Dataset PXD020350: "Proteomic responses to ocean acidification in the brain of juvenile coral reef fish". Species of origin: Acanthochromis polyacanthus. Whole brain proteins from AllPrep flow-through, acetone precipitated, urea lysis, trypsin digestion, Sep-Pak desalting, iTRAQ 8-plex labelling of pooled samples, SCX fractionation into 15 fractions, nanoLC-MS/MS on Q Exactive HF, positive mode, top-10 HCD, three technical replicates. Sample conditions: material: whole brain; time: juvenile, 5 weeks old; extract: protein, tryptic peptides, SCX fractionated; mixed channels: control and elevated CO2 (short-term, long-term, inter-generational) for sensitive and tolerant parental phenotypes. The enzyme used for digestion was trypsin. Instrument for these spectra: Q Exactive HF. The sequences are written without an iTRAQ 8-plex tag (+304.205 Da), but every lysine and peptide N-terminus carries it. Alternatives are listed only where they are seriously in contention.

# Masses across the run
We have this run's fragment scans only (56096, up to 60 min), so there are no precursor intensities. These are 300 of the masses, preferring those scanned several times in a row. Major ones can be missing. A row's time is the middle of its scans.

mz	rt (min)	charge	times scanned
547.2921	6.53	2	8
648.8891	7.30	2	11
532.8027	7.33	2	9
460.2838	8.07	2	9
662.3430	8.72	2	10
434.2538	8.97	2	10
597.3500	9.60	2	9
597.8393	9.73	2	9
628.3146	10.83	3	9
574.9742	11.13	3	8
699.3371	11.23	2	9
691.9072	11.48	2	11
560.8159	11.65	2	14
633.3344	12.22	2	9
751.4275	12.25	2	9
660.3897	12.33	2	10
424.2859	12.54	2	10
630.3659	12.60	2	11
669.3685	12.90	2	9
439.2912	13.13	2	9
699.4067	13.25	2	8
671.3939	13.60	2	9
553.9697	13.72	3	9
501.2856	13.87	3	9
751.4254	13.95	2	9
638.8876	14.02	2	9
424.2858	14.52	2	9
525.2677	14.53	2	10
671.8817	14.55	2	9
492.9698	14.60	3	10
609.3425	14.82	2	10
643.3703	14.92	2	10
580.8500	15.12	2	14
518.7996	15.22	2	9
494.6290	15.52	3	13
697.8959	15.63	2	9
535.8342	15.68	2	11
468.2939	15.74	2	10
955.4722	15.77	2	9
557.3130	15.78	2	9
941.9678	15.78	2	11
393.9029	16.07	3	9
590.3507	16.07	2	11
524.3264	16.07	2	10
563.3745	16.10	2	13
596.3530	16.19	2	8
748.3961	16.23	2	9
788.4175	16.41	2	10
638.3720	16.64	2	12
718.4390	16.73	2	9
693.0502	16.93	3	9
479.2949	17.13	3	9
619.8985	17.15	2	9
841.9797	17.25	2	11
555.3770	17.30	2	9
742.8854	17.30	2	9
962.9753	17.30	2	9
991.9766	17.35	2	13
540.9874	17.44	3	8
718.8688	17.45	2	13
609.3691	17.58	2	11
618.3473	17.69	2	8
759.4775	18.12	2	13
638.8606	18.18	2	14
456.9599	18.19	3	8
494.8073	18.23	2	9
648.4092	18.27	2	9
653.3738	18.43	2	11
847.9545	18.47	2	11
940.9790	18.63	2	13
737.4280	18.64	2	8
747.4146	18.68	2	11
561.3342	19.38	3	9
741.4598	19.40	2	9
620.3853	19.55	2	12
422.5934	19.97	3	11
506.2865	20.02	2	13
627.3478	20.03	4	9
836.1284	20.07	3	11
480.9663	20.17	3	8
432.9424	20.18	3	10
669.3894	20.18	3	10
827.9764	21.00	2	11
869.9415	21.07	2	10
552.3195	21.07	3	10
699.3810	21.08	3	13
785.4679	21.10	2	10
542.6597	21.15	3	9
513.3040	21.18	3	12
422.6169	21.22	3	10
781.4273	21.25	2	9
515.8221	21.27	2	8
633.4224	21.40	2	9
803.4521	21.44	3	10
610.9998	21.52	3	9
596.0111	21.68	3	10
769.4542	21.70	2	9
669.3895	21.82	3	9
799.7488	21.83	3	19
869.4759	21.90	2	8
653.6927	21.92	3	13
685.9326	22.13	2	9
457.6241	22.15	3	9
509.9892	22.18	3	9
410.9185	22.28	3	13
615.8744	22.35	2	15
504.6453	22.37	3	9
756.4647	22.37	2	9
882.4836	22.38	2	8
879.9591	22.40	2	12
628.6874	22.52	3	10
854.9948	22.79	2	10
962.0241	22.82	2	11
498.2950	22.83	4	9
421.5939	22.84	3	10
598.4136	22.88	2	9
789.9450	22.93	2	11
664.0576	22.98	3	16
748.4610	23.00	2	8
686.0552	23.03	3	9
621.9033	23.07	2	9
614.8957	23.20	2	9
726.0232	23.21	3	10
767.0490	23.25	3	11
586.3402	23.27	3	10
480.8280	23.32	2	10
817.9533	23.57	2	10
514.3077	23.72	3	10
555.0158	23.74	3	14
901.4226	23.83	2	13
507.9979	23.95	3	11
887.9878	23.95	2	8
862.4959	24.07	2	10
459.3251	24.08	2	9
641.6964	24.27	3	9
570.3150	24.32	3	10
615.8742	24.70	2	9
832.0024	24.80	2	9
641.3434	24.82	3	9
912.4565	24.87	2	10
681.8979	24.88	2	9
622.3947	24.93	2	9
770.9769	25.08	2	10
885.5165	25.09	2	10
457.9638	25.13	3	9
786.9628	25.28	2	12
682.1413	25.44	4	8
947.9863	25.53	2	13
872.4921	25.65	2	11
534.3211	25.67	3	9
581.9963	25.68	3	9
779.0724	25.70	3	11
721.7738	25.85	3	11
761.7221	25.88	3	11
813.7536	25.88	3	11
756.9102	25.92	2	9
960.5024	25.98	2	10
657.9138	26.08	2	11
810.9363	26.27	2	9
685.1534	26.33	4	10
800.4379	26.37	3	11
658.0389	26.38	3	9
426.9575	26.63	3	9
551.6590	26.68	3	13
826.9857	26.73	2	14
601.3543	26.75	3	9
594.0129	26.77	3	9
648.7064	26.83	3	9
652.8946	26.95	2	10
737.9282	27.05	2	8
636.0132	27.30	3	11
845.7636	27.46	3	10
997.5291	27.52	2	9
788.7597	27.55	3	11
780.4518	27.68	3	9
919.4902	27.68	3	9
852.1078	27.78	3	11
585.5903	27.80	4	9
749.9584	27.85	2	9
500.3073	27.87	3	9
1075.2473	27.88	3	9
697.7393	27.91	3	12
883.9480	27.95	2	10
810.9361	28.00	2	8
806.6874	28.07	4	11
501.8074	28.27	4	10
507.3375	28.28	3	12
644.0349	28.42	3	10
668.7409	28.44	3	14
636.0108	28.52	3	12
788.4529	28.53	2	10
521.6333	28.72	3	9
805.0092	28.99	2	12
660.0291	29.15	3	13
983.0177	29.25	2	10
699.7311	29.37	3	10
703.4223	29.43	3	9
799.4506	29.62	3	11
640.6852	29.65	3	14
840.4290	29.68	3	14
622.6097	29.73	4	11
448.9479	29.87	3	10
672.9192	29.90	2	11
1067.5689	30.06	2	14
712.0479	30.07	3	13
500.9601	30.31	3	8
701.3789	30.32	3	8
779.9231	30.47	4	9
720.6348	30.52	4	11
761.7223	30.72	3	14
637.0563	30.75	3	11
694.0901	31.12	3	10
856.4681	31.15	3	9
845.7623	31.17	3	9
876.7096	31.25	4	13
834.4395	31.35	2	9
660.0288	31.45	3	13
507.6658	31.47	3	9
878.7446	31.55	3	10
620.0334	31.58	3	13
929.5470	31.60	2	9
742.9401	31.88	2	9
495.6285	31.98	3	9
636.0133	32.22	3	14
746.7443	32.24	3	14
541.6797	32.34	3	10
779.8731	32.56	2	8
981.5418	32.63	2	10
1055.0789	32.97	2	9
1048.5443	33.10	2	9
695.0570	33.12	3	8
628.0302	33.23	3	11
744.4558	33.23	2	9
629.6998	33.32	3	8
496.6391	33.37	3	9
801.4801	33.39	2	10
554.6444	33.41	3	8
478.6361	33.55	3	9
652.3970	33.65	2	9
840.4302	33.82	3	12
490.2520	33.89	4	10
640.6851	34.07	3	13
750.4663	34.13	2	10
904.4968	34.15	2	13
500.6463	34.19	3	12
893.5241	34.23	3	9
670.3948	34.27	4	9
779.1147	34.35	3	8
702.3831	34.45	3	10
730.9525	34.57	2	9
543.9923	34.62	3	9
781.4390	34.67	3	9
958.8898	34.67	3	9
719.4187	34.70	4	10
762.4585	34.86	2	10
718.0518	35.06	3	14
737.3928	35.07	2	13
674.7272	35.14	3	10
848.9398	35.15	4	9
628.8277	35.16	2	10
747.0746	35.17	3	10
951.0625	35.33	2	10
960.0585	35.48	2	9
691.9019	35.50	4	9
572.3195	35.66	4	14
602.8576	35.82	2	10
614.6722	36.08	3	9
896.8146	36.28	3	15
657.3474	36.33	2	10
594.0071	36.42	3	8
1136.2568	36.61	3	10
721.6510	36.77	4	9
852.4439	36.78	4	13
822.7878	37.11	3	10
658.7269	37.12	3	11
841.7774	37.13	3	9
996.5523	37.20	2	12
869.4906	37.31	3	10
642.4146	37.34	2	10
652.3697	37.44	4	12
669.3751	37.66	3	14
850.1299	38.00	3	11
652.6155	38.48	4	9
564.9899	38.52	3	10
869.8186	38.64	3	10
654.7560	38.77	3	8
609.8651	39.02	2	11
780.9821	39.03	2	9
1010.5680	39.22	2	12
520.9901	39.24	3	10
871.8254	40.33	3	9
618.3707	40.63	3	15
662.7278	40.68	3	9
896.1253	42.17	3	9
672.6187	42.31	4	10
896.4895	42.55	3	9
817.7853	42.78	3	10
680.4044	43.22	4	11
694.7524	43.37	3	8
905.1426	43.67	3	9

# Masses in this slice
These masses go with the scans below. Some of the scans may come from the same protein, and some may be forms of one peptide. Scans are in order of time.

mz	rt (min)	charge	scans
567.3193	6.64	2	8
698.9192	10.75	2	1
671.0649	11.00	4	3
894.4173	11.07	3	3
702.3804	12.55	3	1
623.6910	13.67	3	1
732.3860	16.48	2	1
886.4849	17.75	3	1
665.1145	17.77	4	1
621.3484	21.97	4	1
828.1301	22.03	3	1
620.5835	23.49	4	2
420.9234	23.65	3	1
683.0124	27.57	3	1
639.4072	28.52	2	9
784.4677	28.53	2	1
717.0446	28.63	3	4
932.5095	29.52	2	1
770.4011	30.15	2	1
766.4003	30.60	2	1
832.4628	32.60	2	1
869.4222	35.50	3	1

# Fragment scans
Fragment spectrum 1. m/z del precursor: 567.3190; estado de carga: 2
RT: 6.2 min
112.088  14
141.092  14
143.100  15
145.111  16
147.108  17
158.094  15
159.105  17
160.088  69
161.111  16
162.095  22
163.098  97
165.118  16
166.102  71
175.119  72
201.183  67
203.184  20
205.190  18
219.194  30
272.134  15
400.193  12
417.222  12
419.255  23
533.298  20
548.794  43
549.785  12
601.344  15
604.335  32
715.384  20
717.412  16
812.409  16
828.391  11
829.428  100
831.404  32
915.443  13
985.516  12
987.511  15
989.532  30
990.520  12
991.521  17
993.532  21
Best match: NNAIQNR
Probability: 99%
Source protein: Syntaxin-16 (A0A3Q1G386)
Ion assignments: 175.119 [y1], 417.222 [y3], 601.344 [y5], 715.384 [y6], 419.255 [b1], 533.298 [b2], 604.335 [b3], 717.412 [b4], 158.094 [y1-NH3], 272.134 [y2-NH3], 400.193 [y3-NH3], 112.088 [Imm-R-NH3]

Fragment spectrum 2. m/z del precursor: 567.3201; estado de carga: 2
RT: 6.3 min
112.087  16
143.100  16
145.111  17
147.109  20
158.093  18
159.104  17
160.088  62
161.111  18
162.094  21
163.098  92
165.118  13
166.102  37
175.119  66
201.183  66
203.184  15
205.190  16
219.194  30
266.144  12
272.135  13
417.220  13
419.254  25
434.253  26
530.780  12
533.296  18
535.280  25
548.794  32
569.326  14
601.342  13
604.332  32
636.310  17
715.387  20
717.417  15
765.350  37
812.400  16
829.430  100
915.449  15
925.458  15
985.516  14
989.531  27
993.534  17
The same precursor as scan 1 and at about the same time. Shared peaks include that scan's b1, b2, b3, b4, y1, y3, y5 and y6.
Best match: NNAIQNR
Probability: 99%
Source protein: Syntaxin-16 (A0A3Q1G386)
Ion assignments: 175.119 [y1], 417.220 [y3], 601.342 [y5], 715.387 [y6], 419.254 [b1], 533.296 [b2], 604.332 [b3], 717.417 [b4], 158.093 [y1-NH3], 272.135 [y2-NH3], 112.087 [Imm-R-NH3]

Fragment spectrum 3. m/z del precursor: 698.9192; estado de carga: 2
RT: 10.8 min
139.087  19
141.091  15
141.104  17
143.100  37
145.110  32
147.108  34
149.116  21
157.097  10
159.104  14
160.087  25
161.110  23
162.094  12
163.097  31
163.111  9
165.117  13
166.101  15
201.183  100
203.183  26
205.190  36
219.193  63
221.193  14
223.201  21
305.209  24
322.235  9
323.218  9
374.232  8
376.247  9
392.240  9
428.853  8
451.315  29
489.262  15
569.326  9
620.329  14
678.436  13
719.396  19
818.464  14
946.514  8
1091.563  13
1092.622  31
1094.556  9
Best match: SNNVVQK
Probability: 90%
Source protein: Inositol 1,4,5-trisphosphate receptor (A0A3Q1GDH2)
Ion assignments: 451.315 [y1], 678.436 [y3], 392.240 [b1], 620.329 [b3], 719.396 [b4], 818.464 [b5], 946.514 [b6], 489.262 [b2-NH3], 305.209 [tag ion]

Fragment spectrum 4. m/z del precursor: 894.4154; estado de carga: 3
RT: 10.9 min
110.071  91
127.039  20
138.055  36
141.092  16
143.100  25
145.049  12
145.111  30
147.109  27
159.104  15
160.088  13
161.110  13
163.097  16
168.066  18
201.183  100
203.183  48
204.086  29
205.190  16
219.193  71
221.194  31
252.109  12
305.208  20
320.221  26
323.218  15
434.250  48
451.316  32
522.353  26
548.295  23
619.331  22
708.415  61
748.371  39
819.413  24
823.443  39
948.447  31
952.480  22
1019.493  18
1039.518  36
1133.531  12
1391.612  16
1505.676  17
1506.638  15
Best match: ENAEAEANEENHSEN[Deamidated]GEAK
Probability: 99%
Source protein: High mobility group nucleosome binding domain 6 (A0A3Q1ES74)
Ion assignments: 451.316 [y1], 522.353 [y2], 708.415 [y4], 823.443 [y5], 952.480 [y6], 1039.518 [y7], 434.250 [b1], 548.295 [b2], 619.331 [b3], 748.371 [b4], 819.413 [b5], 948.447 [b6], 1019.493 [b7], 1133.531 [b8], 1391.612 [b10], 1505.676 [b11], 252.109 [int(NH)], 110.071 [Imm-H], 305.208 [tag ion]

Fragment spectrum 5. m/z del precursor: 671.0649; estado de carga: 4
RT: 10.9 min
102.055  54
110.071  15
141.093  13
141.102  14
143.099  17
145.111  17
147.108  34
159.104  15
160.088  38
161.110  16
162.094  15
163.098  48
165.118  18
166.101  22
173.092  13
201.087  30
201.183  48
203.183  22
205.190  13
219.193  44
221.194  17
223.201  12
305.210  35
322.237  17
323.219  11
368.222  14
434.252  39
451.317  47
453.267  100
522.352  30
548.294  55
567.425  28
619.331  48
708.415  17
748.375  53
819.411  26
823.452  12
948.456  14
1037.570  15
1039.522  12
Same neutral mass as scan 4, at another charge and at about the same time. Shared peaks include that scan's b4, b5, b6, y1, y2, y4, y5 and y7.
Best match: ENAEAEANEENHSEN[Deamidated]GEAK
Probability: 95%
Source protein: High mobility group nucleosome binding domain 6 (A0A3Q1ES74)
Ion assignments: 451.317 [y1], 522.352 [y2], 708.415 [y4], 823.452 [y5], 1039.522 [y7], 434.252 [b1], 548.294 [b2], 619.331 [b3], 748.375 [b4], 819.411 [b5], 948.456 [b6], 102.055 [Imm-E], 110.071 [Imm-H], 305.210 [tag ion]

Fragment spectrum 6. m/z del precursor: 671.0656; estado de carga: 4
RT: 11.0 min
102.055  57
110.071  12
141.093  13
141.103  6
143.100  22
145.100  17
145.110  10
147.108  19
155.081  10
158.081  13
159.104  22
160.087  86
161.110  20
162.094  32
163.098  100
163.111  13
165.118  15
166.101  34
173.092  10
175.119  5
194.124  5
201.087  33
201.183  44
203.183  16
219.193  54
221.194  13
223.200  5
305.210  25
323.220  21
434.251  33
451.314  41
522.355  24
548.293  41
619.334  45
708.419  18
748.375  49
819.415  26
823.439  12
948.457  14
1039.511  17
The same precursor as scan 5 and at about the same time. The peaks in common include that scan's b4, b5, b6, y1, y2, y4, y5 and y7.
Best match: ENAEAEANEENHSEN[Deamidated]GEAK
Probability: 90%
Source protein: High mobility group nucleosome binding domain 6 (A0A3Q1ES74)
Ion assignments: 451.314 [y1], 522.355 [y2], 708.419 [y4], 823.439 [y5], 1039.511 [y7], 434.251 [b1], 548.293 [b2], 619.334 [b3], 748.375 [b4], 819.415 [b5], 948.457 [b6], 102.055 [Imm-E], 110.071 [Imm-H], 305.210 [tag ion]

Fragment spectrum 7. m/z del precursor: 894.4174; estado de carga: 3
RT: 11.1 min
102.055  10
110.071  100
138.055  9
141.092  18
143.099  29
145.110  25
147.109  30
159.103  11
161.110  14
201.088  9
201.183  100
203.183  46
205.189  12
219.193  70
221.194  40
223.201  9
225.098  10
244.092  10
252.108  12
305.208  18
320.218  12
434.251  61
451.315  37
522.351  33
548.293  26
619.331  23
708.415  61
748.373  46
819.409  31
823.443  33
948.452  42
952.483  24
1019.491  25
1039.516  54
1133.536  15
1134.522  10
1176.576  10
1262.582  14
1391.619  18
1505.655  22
The same neutral mass as scan 5, at another charge and at about the same time. Shared peaks include scan 5's b4, b5, b6, y1, y2, y4, y5 and y7.
Best match: ENAEAEANEENHSEN[Deamidated]GEAK
Probability: 99%
Source protein: High mobility group nucleosome binding domain 6 (A0A3Q1ES74)
Ion assignments: 451.315 [y1], 522.351 [y2], 708.415 [y4], 823.443 [y5], 952.483 [y6], 1039.516 [y7], 1176.576 [y8], 434.251 [b1], 548.293 [b2], 619.331 [b3], 748.373 [b4], 819.409 [b5], 948.452 [b6], 1019.491 [b7], 1133.536 [b8], 1262.582 [b9], 1391.619 [b10], 1505.655 [b11], 225.098 [int(HS)], 244.092 [int(NE)], 252.108 [int(NH)], 102.055 [Imm-E], 110.071 [Imm-H], 305.208 [tag ion]

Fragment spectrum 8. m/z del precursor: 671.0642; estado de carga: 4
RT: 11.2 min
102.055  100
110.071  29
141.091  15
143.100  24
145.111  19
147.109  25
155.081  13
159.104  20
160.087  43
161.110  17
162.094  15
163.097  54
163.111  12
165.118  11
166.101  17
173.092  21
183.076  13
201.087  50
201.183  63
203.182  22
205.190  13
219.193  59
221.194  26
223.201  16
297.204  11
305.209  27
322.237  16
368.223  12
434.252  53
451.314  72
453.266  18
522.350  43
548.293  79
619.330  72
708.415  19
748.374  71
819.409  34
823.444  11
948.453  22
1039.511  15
Same neutral mass as scan 7, in a different charge state and at about the same time. Shared peaks include scan 7's b4, b5, b6, y1, y2, y4, y5 and y7.
Best match: ENAEAEANEENHSEN[Deamidated]GEAK
Probability: 98%
Source protein: High mobility group nucleosome binding domain 6 (A0A3Q1ES74)
Ion assignments: 451.314 [y1], 522.350 [y2], 708.415 [y4], 823.444 [y5], 1039.511 [y7], 434.252 [b1], 548.293 [b2], 619.330 [b3], 748.374 [b4], 819.409 [b5], 948.453 [b6], 173.092 [int(AE-CO)], 183.076 [int(AE-H2O)], 201.087 [int(AE)], 102.055 [Imm-E], 110.071 [Imm-H], 305.209 [tag ion]

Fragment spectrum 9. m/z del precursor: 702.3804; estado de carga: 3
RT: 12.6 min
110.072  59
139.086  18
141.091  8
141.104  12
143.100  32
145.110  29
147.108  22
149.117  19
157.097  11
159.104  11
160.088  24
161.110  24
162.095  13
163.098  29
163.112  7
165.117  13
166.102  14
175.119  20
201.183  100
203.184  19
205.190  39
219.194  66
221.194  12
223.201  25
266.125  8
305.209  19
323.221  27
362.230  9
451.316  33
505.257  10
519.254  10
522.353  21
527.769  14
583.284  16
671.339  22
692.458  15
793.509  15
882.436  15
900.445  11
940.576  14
Best match: GGHDAGTHQFTGLAK
Probability: 99%
Source protein: ATP synthase membrane subunit k (A0A3Q1FAH6)
Ion assignments: 451.316 [y1], 522.353 [y2], 692.458 [y4], 793.509 [y5], 940.576 [y6], 362.230 [b1], 671.339 [b4], 900.445 [b7], 519.254 [b8^2], 583.284 [b9^2], 882.436 [b7-H2O], 110.072 [Imm-H], 305.209 [tag ion]

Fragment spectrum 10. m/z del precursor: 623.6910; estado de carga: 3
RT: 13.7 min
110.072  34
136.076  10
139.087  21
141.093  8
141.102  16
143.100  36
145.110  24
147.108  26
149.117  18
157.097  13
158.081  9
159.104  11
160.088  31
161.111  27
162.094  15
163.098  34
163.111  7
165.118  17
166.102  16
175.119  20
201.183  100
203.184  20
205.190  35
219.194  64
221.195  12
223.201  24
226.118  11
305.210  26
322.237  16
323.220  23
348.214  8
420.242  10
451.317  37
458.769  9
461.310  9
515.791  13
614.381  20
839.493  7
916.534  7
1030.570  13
Best match: RPMINNPQYK
Probability: 99%
Source protein: Calmegin (A0A3Q1FZ84)
Ion assignments: 451.317 [y1], 614.381 [y2], 839.493 [y4], 420.242 [y4^2], 461.310 [b1], 916.534 [b5], 458.769 [b5^2], 1030.570 [b6], 515.791 [b6^2], 136.076 [Imm-Y], 305.210 [tag ion]

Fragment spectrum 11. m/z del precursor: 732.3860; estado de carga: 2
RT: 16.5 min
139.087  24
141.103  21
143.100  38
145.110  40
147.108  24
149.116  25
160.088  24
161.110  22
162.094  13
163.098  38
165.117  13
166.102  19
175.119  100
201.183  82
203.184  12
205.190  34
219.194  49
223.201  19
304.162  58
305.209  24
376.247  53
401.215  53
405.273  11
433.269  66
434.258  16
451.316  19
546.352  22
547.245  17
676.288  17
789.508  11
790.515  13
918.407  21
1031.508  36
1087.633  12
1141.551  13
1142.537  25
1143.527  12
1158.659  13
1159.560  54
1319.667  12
Best match: QLLEENEER
Probability: 99%
Source protein: Inositol 1,4,5-trisphosphate receptor (A0A3Q1GDH2)
Ion assignments: 175.119 [y1], 304.162 [y2], 547.245 [y4], 676.288 [y5], 918.407 [y7], 1031.508 [y8], 433.269 [b1], 546.352 [b2], 405.273 [a1]

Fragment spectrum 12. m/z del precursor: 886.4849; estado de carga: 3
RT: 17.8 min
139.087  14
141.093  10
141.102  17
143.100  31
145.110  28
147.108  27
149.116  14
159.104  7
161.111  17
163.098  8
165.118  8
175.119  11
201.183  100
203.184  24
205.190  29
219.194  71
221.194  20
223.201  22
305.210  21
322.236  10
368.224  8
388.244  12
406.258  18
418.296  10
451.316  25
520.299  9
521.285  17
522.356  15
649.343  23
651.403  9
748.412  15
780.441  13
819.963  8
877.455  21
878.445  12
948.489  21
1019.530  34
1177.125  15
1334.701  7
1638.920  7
Best match: TNEVEAAPEEAKEEAK
Probability: 99%
Source protein: High mobility group nucleosome binding domain 6 (A0A3Q1ES74)
Ion assignments: 451.316 [y1], 522.356 [y2], 651.403 [y3], 780.441 [y4], 1638.920 [y9], 819.963 [y9^2], 406.258 [b1], 520.299 [b2], 649.343 [b3], 748.412 [b4], 877.455 [b5], 948.489 [b6], 1019.530 [b7], 305.210 [tag ion]

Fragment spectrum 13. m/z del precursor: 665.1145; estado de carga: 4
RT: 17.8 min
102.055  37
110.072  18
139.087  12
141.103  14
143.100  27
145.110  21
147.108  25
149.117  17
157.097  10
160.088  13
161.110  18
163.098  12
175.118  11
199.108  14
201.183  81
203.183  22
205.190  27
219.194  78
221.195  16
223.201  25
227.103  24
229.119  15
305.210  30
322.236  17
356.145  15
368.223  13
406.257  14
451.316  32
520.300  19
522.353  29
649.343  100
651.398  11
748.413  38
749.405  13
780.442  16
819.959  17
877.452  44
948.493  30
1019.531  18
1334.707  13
The same neutral mass as scan 12, at another charge and at about the same time. The peaks in common include that scan's b5, b6, b7, y1, y2, y3, y4 and y9^2.
Best match: TNEVEAAPEEAKEEAK
Probability: 99%
Source protein: High mobility group nucleosome binding domain 6 (A0A3Q1ES74)
Ion assignments: 451.316 [y1], 522.353 [y2], 651.398 [y3], 780.442 [y4], 819.959 [y9^2], 406.257 [b1], 520.300 [b2], 649.343 [b3], 748.413 [b4], 877.452 [b5], 948.493 [b6], 1019.531 [b7], 356.145 [int(PEE)], 102.055 [Imm-E], 305.210 [tag ion]

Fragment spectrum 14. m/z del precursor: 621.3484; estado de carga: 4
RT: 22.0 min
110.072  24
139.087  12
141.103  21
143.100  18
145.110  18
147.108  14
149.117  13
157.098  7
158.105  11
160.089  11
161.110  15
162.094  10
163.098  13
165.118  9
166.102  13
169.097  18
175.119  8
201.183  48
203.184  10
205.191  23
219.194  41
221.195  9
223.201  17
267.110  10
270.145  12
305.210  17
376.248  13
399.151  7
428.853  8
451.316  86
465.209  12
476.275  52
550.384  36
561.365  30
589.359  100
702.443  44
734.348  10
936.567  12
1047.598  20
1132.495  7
Best match: GGGLLPATPTHEPEGDVVK
Probability: 90%
Source protein: Inositol 1,4,5-trisphosphate receptor (A0A3Q1GDH2)
Ion assignments: 451.316 [y1], 550.384 [y2], 1047.598 [y7], 476.275 [b3], 589.359 [b4], 702.443 [b5], 561.365 [a4], 141.103 [int(PA-CO)], 169.097 [int(PA)], 267.110 [int(HE)], 270.145 [int(PAT)], 399.151 [int(PEGD)], 465.209 [int(PTHE)], 110.072 [Imm-H], 305.210 [tag ion]

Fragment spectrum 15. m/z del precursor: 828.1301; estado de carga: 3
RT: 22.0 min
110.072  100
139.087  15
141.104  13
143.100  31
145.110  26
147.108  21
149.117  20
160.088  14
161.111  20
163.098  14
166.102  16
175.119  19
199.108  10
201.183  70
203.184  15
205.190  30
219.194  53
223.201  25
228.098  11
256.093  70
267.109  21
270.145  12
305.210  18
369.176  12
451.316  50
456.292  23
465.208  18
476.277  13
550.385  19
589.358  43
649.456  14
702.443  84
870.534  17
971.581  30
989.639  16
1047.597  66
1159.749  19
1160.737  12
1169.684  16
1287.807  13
Same neutral mass as scan 14, in a different charge state and at about the same time. Shared peaks include scan 14's b3, b4, b5, y1, y2 and y7.
Best match: GGGLLPATPTHEPEGDVVK
Probability: 99%
Source protein: Inositol 1,4,5-trisphosphate receptor (A0A3Q1GDH2)
Ion assignments: 451.316 [y1], 550.385 [y2], 649.456 [y3], 1047.597 [y7], 476.277 [b3], 589.358 [b4], 702.443 [b5], 870.534 [b7], 971.581 [b8], 1169.684 [b10], 199.108 [int(TP)], 267.109 [int(HE)], 270.145 [int(PAT)], 465.208 [int(PTHE)], 110.072 [Imm-H], 305.210 [tag ion]

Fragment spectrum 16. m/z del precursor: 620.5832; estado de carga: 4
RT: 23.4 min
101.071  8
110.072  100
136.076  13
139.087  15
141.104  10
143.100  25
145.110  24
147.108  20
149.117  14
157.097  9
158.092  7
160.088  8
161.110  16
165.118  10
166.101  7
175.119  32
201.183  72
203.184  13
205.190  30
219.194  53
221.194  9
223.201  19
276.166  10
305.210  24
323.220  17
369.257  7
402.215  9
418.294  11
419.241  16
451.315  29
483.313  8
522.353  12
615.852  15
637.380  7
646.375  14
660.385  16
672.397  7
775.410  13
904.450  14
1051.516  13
Best match: KIDNPDHFEDLQPFR
Probability: 99%
Source protein: Calmegin (A0A3Q1FZ84)
Ion assignments: 175.119 [y1], 419.241 [y3], 660.385 [y5], 775.410 [y6], 904.450 [y7], 1051.516 [y8], 369.257 [b1^2], 483.313 [b3^2], 646.375 [b6^2], 158.092 [y1-NH3], 402.215 [y3-NH3], 637.380 [b6-H2O^2], 101.071 [Imm-Q], 110.072 [Imm-H], 305.210 [tag ion]

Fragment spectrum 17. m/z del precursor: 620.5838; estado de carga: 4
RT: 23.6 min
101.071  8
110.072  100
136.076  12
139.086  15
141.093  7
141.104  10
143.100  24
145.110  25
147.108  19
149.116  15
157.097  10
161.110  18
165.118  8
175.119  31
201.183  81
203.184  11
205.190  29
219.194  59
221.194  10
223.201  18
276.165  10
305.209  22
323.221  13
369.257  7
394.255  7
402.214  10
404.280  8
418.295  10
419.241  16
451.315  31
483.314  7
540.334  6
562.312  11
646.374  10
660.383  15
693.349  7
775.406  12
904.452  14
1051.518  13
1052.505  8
The same precursor as scan 16 and at about the same time. Shared peaks include scan 16's b3^2, b6^2, y1, y3, y5, y6, y7 and y8.
Best match: KIDNPDHFEDLQPFR
Probability: 99%
Source protein: Calmegin (A0A3Q1FZ84)
Ion assignments: 175.119 [y1], 419.241 [y3], 660.383 [y5], 775.406 [y6], 904.452 [y7], 1051.518 [y8], 369.257 [b1^2], 483.314 [b3^2], 540.334 [b4^2], 646.374 [b6^2], 402.214 [y3-NH3], 101.071 [Imm-Q], 110.072 [Imm-H]

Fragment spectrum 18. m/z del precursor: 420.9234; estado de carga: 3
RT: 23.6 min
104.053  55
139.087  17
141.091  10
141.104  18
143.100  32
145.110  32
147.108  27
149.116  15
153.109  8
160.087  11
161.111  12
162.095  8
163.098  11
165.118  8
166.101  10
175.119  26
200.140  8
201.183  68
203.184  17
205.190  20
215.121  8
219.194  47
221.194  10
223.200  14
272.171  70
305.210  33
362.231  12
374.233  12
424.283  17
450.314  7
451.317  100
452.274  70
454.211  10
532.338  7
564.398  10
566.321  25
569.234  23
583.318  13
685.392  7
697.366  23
Best match: none found

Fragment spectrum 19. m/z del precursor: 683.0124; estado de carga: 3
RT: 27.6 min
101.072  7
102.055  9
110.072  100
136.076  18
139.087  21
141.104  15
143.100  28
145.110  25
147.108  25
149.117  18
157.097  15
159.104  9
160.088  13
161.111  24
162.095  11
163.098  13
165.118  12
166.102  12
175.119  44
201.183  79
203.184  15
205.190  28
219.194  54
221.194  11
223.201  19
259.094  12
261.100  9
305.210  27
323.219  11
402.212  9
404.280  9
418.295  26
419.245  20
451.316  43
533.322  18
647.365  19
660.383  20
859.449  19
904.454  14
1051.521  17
Compared with scan 16, this peptide measures about 432.29 Da lighter. Shared peaks include that scan's y1, y3, y5, y7 and y8.
Best match: IDNPDHFEDLQPFR
Probability: 99%
Source protein: Calmegin (A0A3Q1FZ84)
Ion assignments: 175.119 [y1], 419.245 [y3], 660.383 [y5], 904.454 [y7], 1051.521 [y8], 418.295 [b1], 533.322 [b2], 647.365 [b3], 859.449 [b5], 402.212 [y3-NH3], 101.072 [Imm-Q], 102.055 [Imm-E], 110.072 [Imm-H], 305.210 [tag ion]

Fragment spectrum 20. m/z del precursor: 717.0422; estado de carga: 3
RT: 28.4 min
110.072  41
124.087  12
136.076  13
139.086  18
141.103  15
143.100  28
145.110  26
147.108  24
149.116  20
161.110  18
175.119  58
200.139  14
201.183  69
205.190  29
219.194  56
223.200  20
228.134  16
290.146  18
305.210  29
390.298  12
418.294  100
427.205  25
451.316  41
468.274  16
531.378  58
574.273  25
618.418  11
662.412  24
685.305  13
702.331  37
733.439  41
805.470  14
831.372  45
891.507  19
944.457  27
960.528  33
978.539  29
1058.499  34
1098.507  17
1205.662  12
Best match: LISDTGSLNLEQFHDR
Probability: 99%
Source protein: Calmegin (A0A3Q1FZ84)
Ion assignments: 175.119 [y1], 290.146 [y2], 427.205 [y3], 574.273 [y4], 702.331 [y5], 831.372 [y6], 944.457 [y7], 1058.499 [y8], 418.294 [b1], 531.378 [b2], 618.418 [b3], 733.439 [b4], 891.507 [b6], 978.539 [b7], 1205.662 [b9], 685.305 [y5-NH3], 960.528 [b7-H2O], 390.298 [a1], 200.139 [int(LN-CO)], 228.134 [int(LN)], 110.072 [Imm-H], 305.210 [tag ion]

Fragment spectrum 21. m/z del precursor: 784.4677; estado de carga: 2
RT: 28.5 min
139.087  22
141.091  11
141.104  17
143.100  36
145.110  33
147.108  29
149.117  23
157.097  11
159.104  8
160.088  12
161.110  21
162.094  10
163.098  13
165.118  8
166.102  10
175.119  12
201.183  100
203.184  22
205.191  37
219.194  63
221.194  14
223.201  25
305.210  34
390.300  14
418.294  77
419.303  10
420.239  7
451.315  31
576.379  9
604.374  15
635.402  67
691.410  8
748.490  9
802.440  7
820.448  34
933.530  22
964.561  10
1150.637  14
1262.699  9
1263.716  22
Best match: LWSEIPSK
Probability: 99%
Source protein: Inositol 1,4,5-trisphosphate receptor (A0A3Q1GDH2)
Ion assignments: 451.315 [y1], 635.402 [y3], 748.490 [y4], 964.561 [y6], 1150.637 [y7], 418.294 [b1], 604.374 [b2], 691.410 [b3], 820.448 [b4], 933.530 [b5], 802.440 [b4-H2O], 390.300 [a1], 576.379 [a2], 305.210 [tag ion]

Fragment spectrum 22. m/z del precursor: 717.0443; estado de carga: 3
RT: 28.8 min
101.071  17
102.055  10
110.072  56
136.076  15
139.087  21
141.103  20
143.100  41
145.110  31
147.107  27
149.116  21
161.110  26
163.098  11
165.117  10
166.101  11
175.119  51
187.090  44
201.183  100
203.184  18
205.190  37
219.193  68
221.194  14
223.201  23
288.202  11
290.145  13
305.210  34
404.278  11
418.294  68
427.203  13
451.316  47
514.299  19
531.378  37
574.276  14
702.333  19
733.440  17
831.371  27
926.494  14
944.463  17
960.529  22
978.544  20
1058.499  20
Same precursor as scan 20 and at about the same time. Recurring here: that scan's y1, y2, y3, y4, y5, y6, y7 and y8.
Best match: LISDTGSLNLEQFHDR
Probability: 99%
Source protein: Calmegin (A0A3Q1FZ84)
Ion assignments: 175.119 [y1], 290.145 [y2], 427.203 [y3], 574.276 [y4], 702.333 [y5], 831.371 [y6], 944.463 [y7], 1058.499 [y8], 418.294 [b1], 531.378 [b2], 733.440 [b4], 978.544 [b7], 960.529 [b7-H2O], 101.071 [Imm-Q], 102.055 [Imm-E], 110.072 [Imm-H], 305.210 [tag ion]

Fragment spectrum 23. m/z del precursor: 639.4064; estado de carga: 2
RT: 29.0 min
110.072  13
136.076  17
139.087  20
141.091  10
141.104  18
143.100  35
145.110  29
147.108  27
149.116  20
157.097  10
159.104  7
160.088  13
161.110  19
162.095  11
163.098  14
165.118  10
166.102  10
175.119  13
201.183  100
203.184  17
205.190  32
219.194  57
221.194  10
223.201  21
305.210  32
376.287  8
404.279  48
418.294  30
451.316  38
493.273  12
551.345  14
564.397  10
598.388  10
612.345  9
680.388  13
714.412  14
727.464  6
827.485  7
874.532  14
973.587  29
Best match: unidentified

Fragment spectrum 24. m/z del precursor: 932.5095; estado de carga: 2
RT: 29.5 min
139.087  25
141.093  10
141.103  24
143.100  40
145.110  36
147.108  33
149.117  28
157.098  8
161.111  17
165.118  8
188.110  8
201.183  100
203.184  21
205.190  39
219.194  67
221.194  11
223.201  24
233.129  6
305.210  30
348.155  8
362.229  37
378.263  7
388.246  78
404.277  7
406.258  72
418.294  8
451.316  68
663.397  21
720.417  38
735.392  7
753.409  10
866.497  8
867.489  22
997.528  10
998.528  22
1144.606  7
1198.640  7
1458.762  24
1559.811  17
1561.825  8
Best match: TPYSIMFGPDK
Probability: 99%
Source protein: Calmegin (A0A3Q1FZ84)
Ion assignments: 451.316 [y1], 663.397 [y3], 720.417 [y4], 867.489 [y5], 998.528 [y6], 1198.640 [y8], 1458.762 [y10], 406.258 [b1], 753.409 [b4], 866.497 [b5], 997.528 [b6], 1144.606 [b7], 735.392 [b4-H2O], 378.263 [a1], 348.155 [int(PYS)], 305.210 [tag ion]

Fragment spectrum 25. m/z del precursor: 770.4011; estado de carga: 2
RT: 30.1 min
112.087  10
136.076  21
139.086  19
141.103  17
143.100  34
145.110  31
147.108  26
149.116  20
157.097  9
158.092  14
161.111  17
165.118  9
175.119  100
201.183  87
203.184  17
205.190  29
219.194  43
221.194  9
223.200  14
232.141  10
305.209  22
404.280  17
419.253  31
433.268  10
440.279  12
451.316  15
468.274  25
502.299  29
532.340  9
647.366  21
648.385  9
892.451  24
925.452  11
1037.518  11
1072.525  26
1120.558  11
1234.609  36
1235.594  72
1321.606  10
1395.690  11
Best match: YFNAYTMIGR
Probability: 90%
Source protein: ATP synthase membrane subunit k (A0A3Q1FAH6)
Ion assignments: 175.119 [y1], 232.141 [y2], 925.452 [y8], 1072.525 [y9], 468.274 [b1], 158.092 [y1-NH3], 440.279 [a1], 112.087 [Imm-R-NH3], 136.076 [Imm-Y]

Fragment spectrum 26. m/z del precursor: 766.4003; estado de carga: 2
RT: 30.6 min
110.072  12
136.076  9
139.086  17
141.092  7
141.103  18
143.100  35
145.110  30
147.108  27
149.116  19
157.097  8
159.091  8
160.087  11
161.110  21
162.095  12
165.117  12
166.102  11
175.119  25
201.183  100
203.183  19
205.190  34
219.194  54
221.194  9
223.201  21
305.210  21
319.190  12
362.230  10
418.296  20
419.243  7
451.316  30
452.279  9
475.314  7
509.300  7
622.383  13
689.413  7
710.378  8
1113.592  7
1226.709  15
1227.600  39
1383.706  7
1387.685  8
Best match: GGAGYWNSLFR
Probability: 90%
Source protein: Inositol 1,4,5-trisphosphate receptor (A0A3Q1GDH2)
Ion assignments: 175.119 [y1], 362.230 [b1], 710.378 [b5], 136.076 [Imm-Y], 159.091 [Imm-W], 305.210 [tag ion]

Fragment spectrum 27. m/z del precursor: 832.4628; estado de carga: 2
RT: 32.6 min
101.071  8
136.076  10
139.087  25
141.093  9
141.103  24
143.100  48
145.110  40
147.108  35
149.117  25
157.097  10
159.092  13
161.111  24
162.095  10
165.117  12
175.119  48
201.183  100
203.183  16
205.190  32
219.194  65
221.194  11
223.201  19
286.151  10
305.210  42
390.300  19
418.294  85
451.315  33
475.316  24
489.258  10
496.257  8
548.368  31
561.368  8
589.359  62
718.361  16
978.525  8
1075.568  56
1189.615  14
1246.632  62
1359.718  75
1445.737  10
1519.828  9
Best match: LGNPFLTQWQR
Probability: 99%
Source protein: G protein-coupled receptor kinase (A0A3Q1FXS3)
Ion assignments: 175.119 [y1], 489.258 [y3], 718.361 [y5], 978.525 [y7], 1075.568 [y8], 1189.615 [y9], 1246.632 [y10], 418.294 [b1], 475.316 [b2], 589.359 [b3], 286.151 [y2-NH3], 390.300 [a1], 561.368 [a3], 101.071 [Imm-Q], 159.092 [Imm-W], 305.210 [tag ion]

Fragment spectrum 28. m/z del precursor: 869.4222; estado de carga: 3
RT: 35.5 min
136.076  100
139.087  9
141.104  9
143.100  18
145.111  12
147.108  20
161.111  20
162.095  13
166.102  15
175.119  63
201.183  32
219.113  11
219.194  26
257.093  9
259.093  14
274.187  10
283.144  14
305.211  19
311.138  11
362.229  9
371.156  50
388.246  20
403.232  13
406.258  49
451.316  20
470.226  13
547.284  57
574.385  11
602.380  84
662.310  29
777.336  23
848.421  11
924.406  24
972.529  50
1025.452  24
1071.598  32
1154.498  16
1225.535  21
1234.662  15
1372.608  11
Best match: TPVPTGDVYFAETFDDGSLDR
Probability: 99%
Source protein: Calmegin (A0A3Q1FZ84)
Ion assignments: 175.119 [y1], 403.232 [y3], 547.284 [y5], 662.310 [y6], 777.336 [y7], 924.406 [y8], 1025.452 [y9], 1154.498 [y10], 1225.535 [y11], 1372.608 [y12], 406.258 [b1], 602.380 [b3], 972.529 [b7], 1071.598 [b8], 1234.662 [b9], 574.385 [a3], 219.113 [int(FA)], 283.144 [int(YF-CO)], 311.138 [int(YF)], 371.156 [int(PTGD)], 470.226 [int(PTGDV)], 136.076 [Imm-Y], 305.211 [tag ion]

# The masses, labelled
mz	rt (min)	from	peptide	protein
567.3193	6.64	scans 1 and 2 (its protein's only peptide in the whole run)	NNAIQNR	Syntaxin-16 (A0A3Q1G386) (rests on one peptide)
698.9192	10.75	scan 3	SNNVVQK	Inositol 1,4,5-trisphosphate receptor (A0A3Q1GDH2)
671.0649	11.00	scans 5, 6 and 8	ENAEAEANEENHSEN[Deamidated]GEAK	High mobility group nucleosome binding domain 6 (A0A3Q1ES74)
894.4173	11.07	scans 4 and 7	ENAEAEANEENHSEN[Deamidated]GEAK	High mobility group nucleosome binding domain 6 (A0A3Q1ES74)
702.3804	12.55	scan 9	GGHDAGTHQFTGLAK	ATP synthase membrane subunit k (A0A3Q1FAH6)
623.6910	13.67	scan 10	RPMINNPQYK	Calmegin (A0A3Q1FZ84)
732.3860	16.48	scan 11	QLLEENEER	Inositol 1,4,5-trisphosphate receptor (A0A3Q1GDH2)
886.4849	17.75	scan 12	TNEVEAAPEEAKEEAK	High mobility group nucleosome binding domain 6 (A0A3Q1ES74)
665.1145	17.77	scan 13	TNEVEAAPEEAKEEAK	High mobility group nucleosome binding domain 6 (A0A3Q1ES74)
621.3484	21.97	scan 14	GGGLLPATPTHEPEGDVVK	Inositol 1,4,5-trisphosphate receptor (A0A3Q1GDH2)
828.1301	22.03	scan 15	GGGLLPATPTHEPEGDVVK	Inositol 1,4,5-trisphosphate receptor (A0A3Q1GDH2)
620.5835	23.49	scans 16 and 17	KIDNPDHFEDLQPFR	Calmegin (A0A3Q1FZ84)
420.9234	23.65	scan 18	not assigned	-
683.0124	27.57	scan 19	IDNPDHFEDLQPFR	Calmegin (A0A3Q1FZ84)
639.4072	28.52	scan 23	not assigned	-
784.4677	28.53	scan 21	LWSEIPSK	Inositol 1,4,5-trisphosphate receptor (A0A3Q1GDH2)
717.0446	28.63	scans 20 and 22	LISDTGSLNLEQFHDR	Calmegin (A0A3Q1FZ84)
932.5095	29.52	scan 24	TPYSIMFGPDK	Calmegin (A0A3Q1FZ84)
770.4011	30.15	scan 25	YFNAYTMIGR	ATP synthase membrane subunit k (A0A3Q1FAH6)
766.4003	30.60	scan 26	GGAGYWNSLFR	Inositol 1,4,5-trisphosphate receptor (A0A3Q1GDH2)
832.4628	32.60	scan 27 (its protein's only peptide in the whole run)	LGNPFLTQWQR	G protein-coupled receptor kinase (A0A3Q1FXS3) (rests on one peptide)
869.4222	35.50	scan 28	TPVPTGDVYFAETFDDGSLDR	Calmegin (A0A3Q1FZ84)

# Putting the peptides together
- Scans 3, 11, 14, 15, 21 and 26: 5 peptides of Inositol 1,4,5-trisphosphate receptor (A0A3Q1GDH2). These scans cover residues 294-304, 803-810, 935-953, 1555-1561 and 1651-1659 of its 2726 residues.
- Scans 4, 5, 6, 7, 8, 12 and 13: 2 peptides of High mobility group nucleosome binding domain 6 (A0A3Q1ES74). These scans cover residues 47-81 of its 97 residues.
- Scans 9 and 25: 2 peptides of ATP synthase membrane subunit k (A0A3Q1FAH6). These scans cover residues 2-26 of its 57 residues.
- Scans 10, 16, 17, 19, 20, 22, 24 and 28: 6 peptides of Calmegin (A0A3Q1FZ84). These scans cover residues 99-119, 204-230, 408-417 and 438-452 of its 663 residues.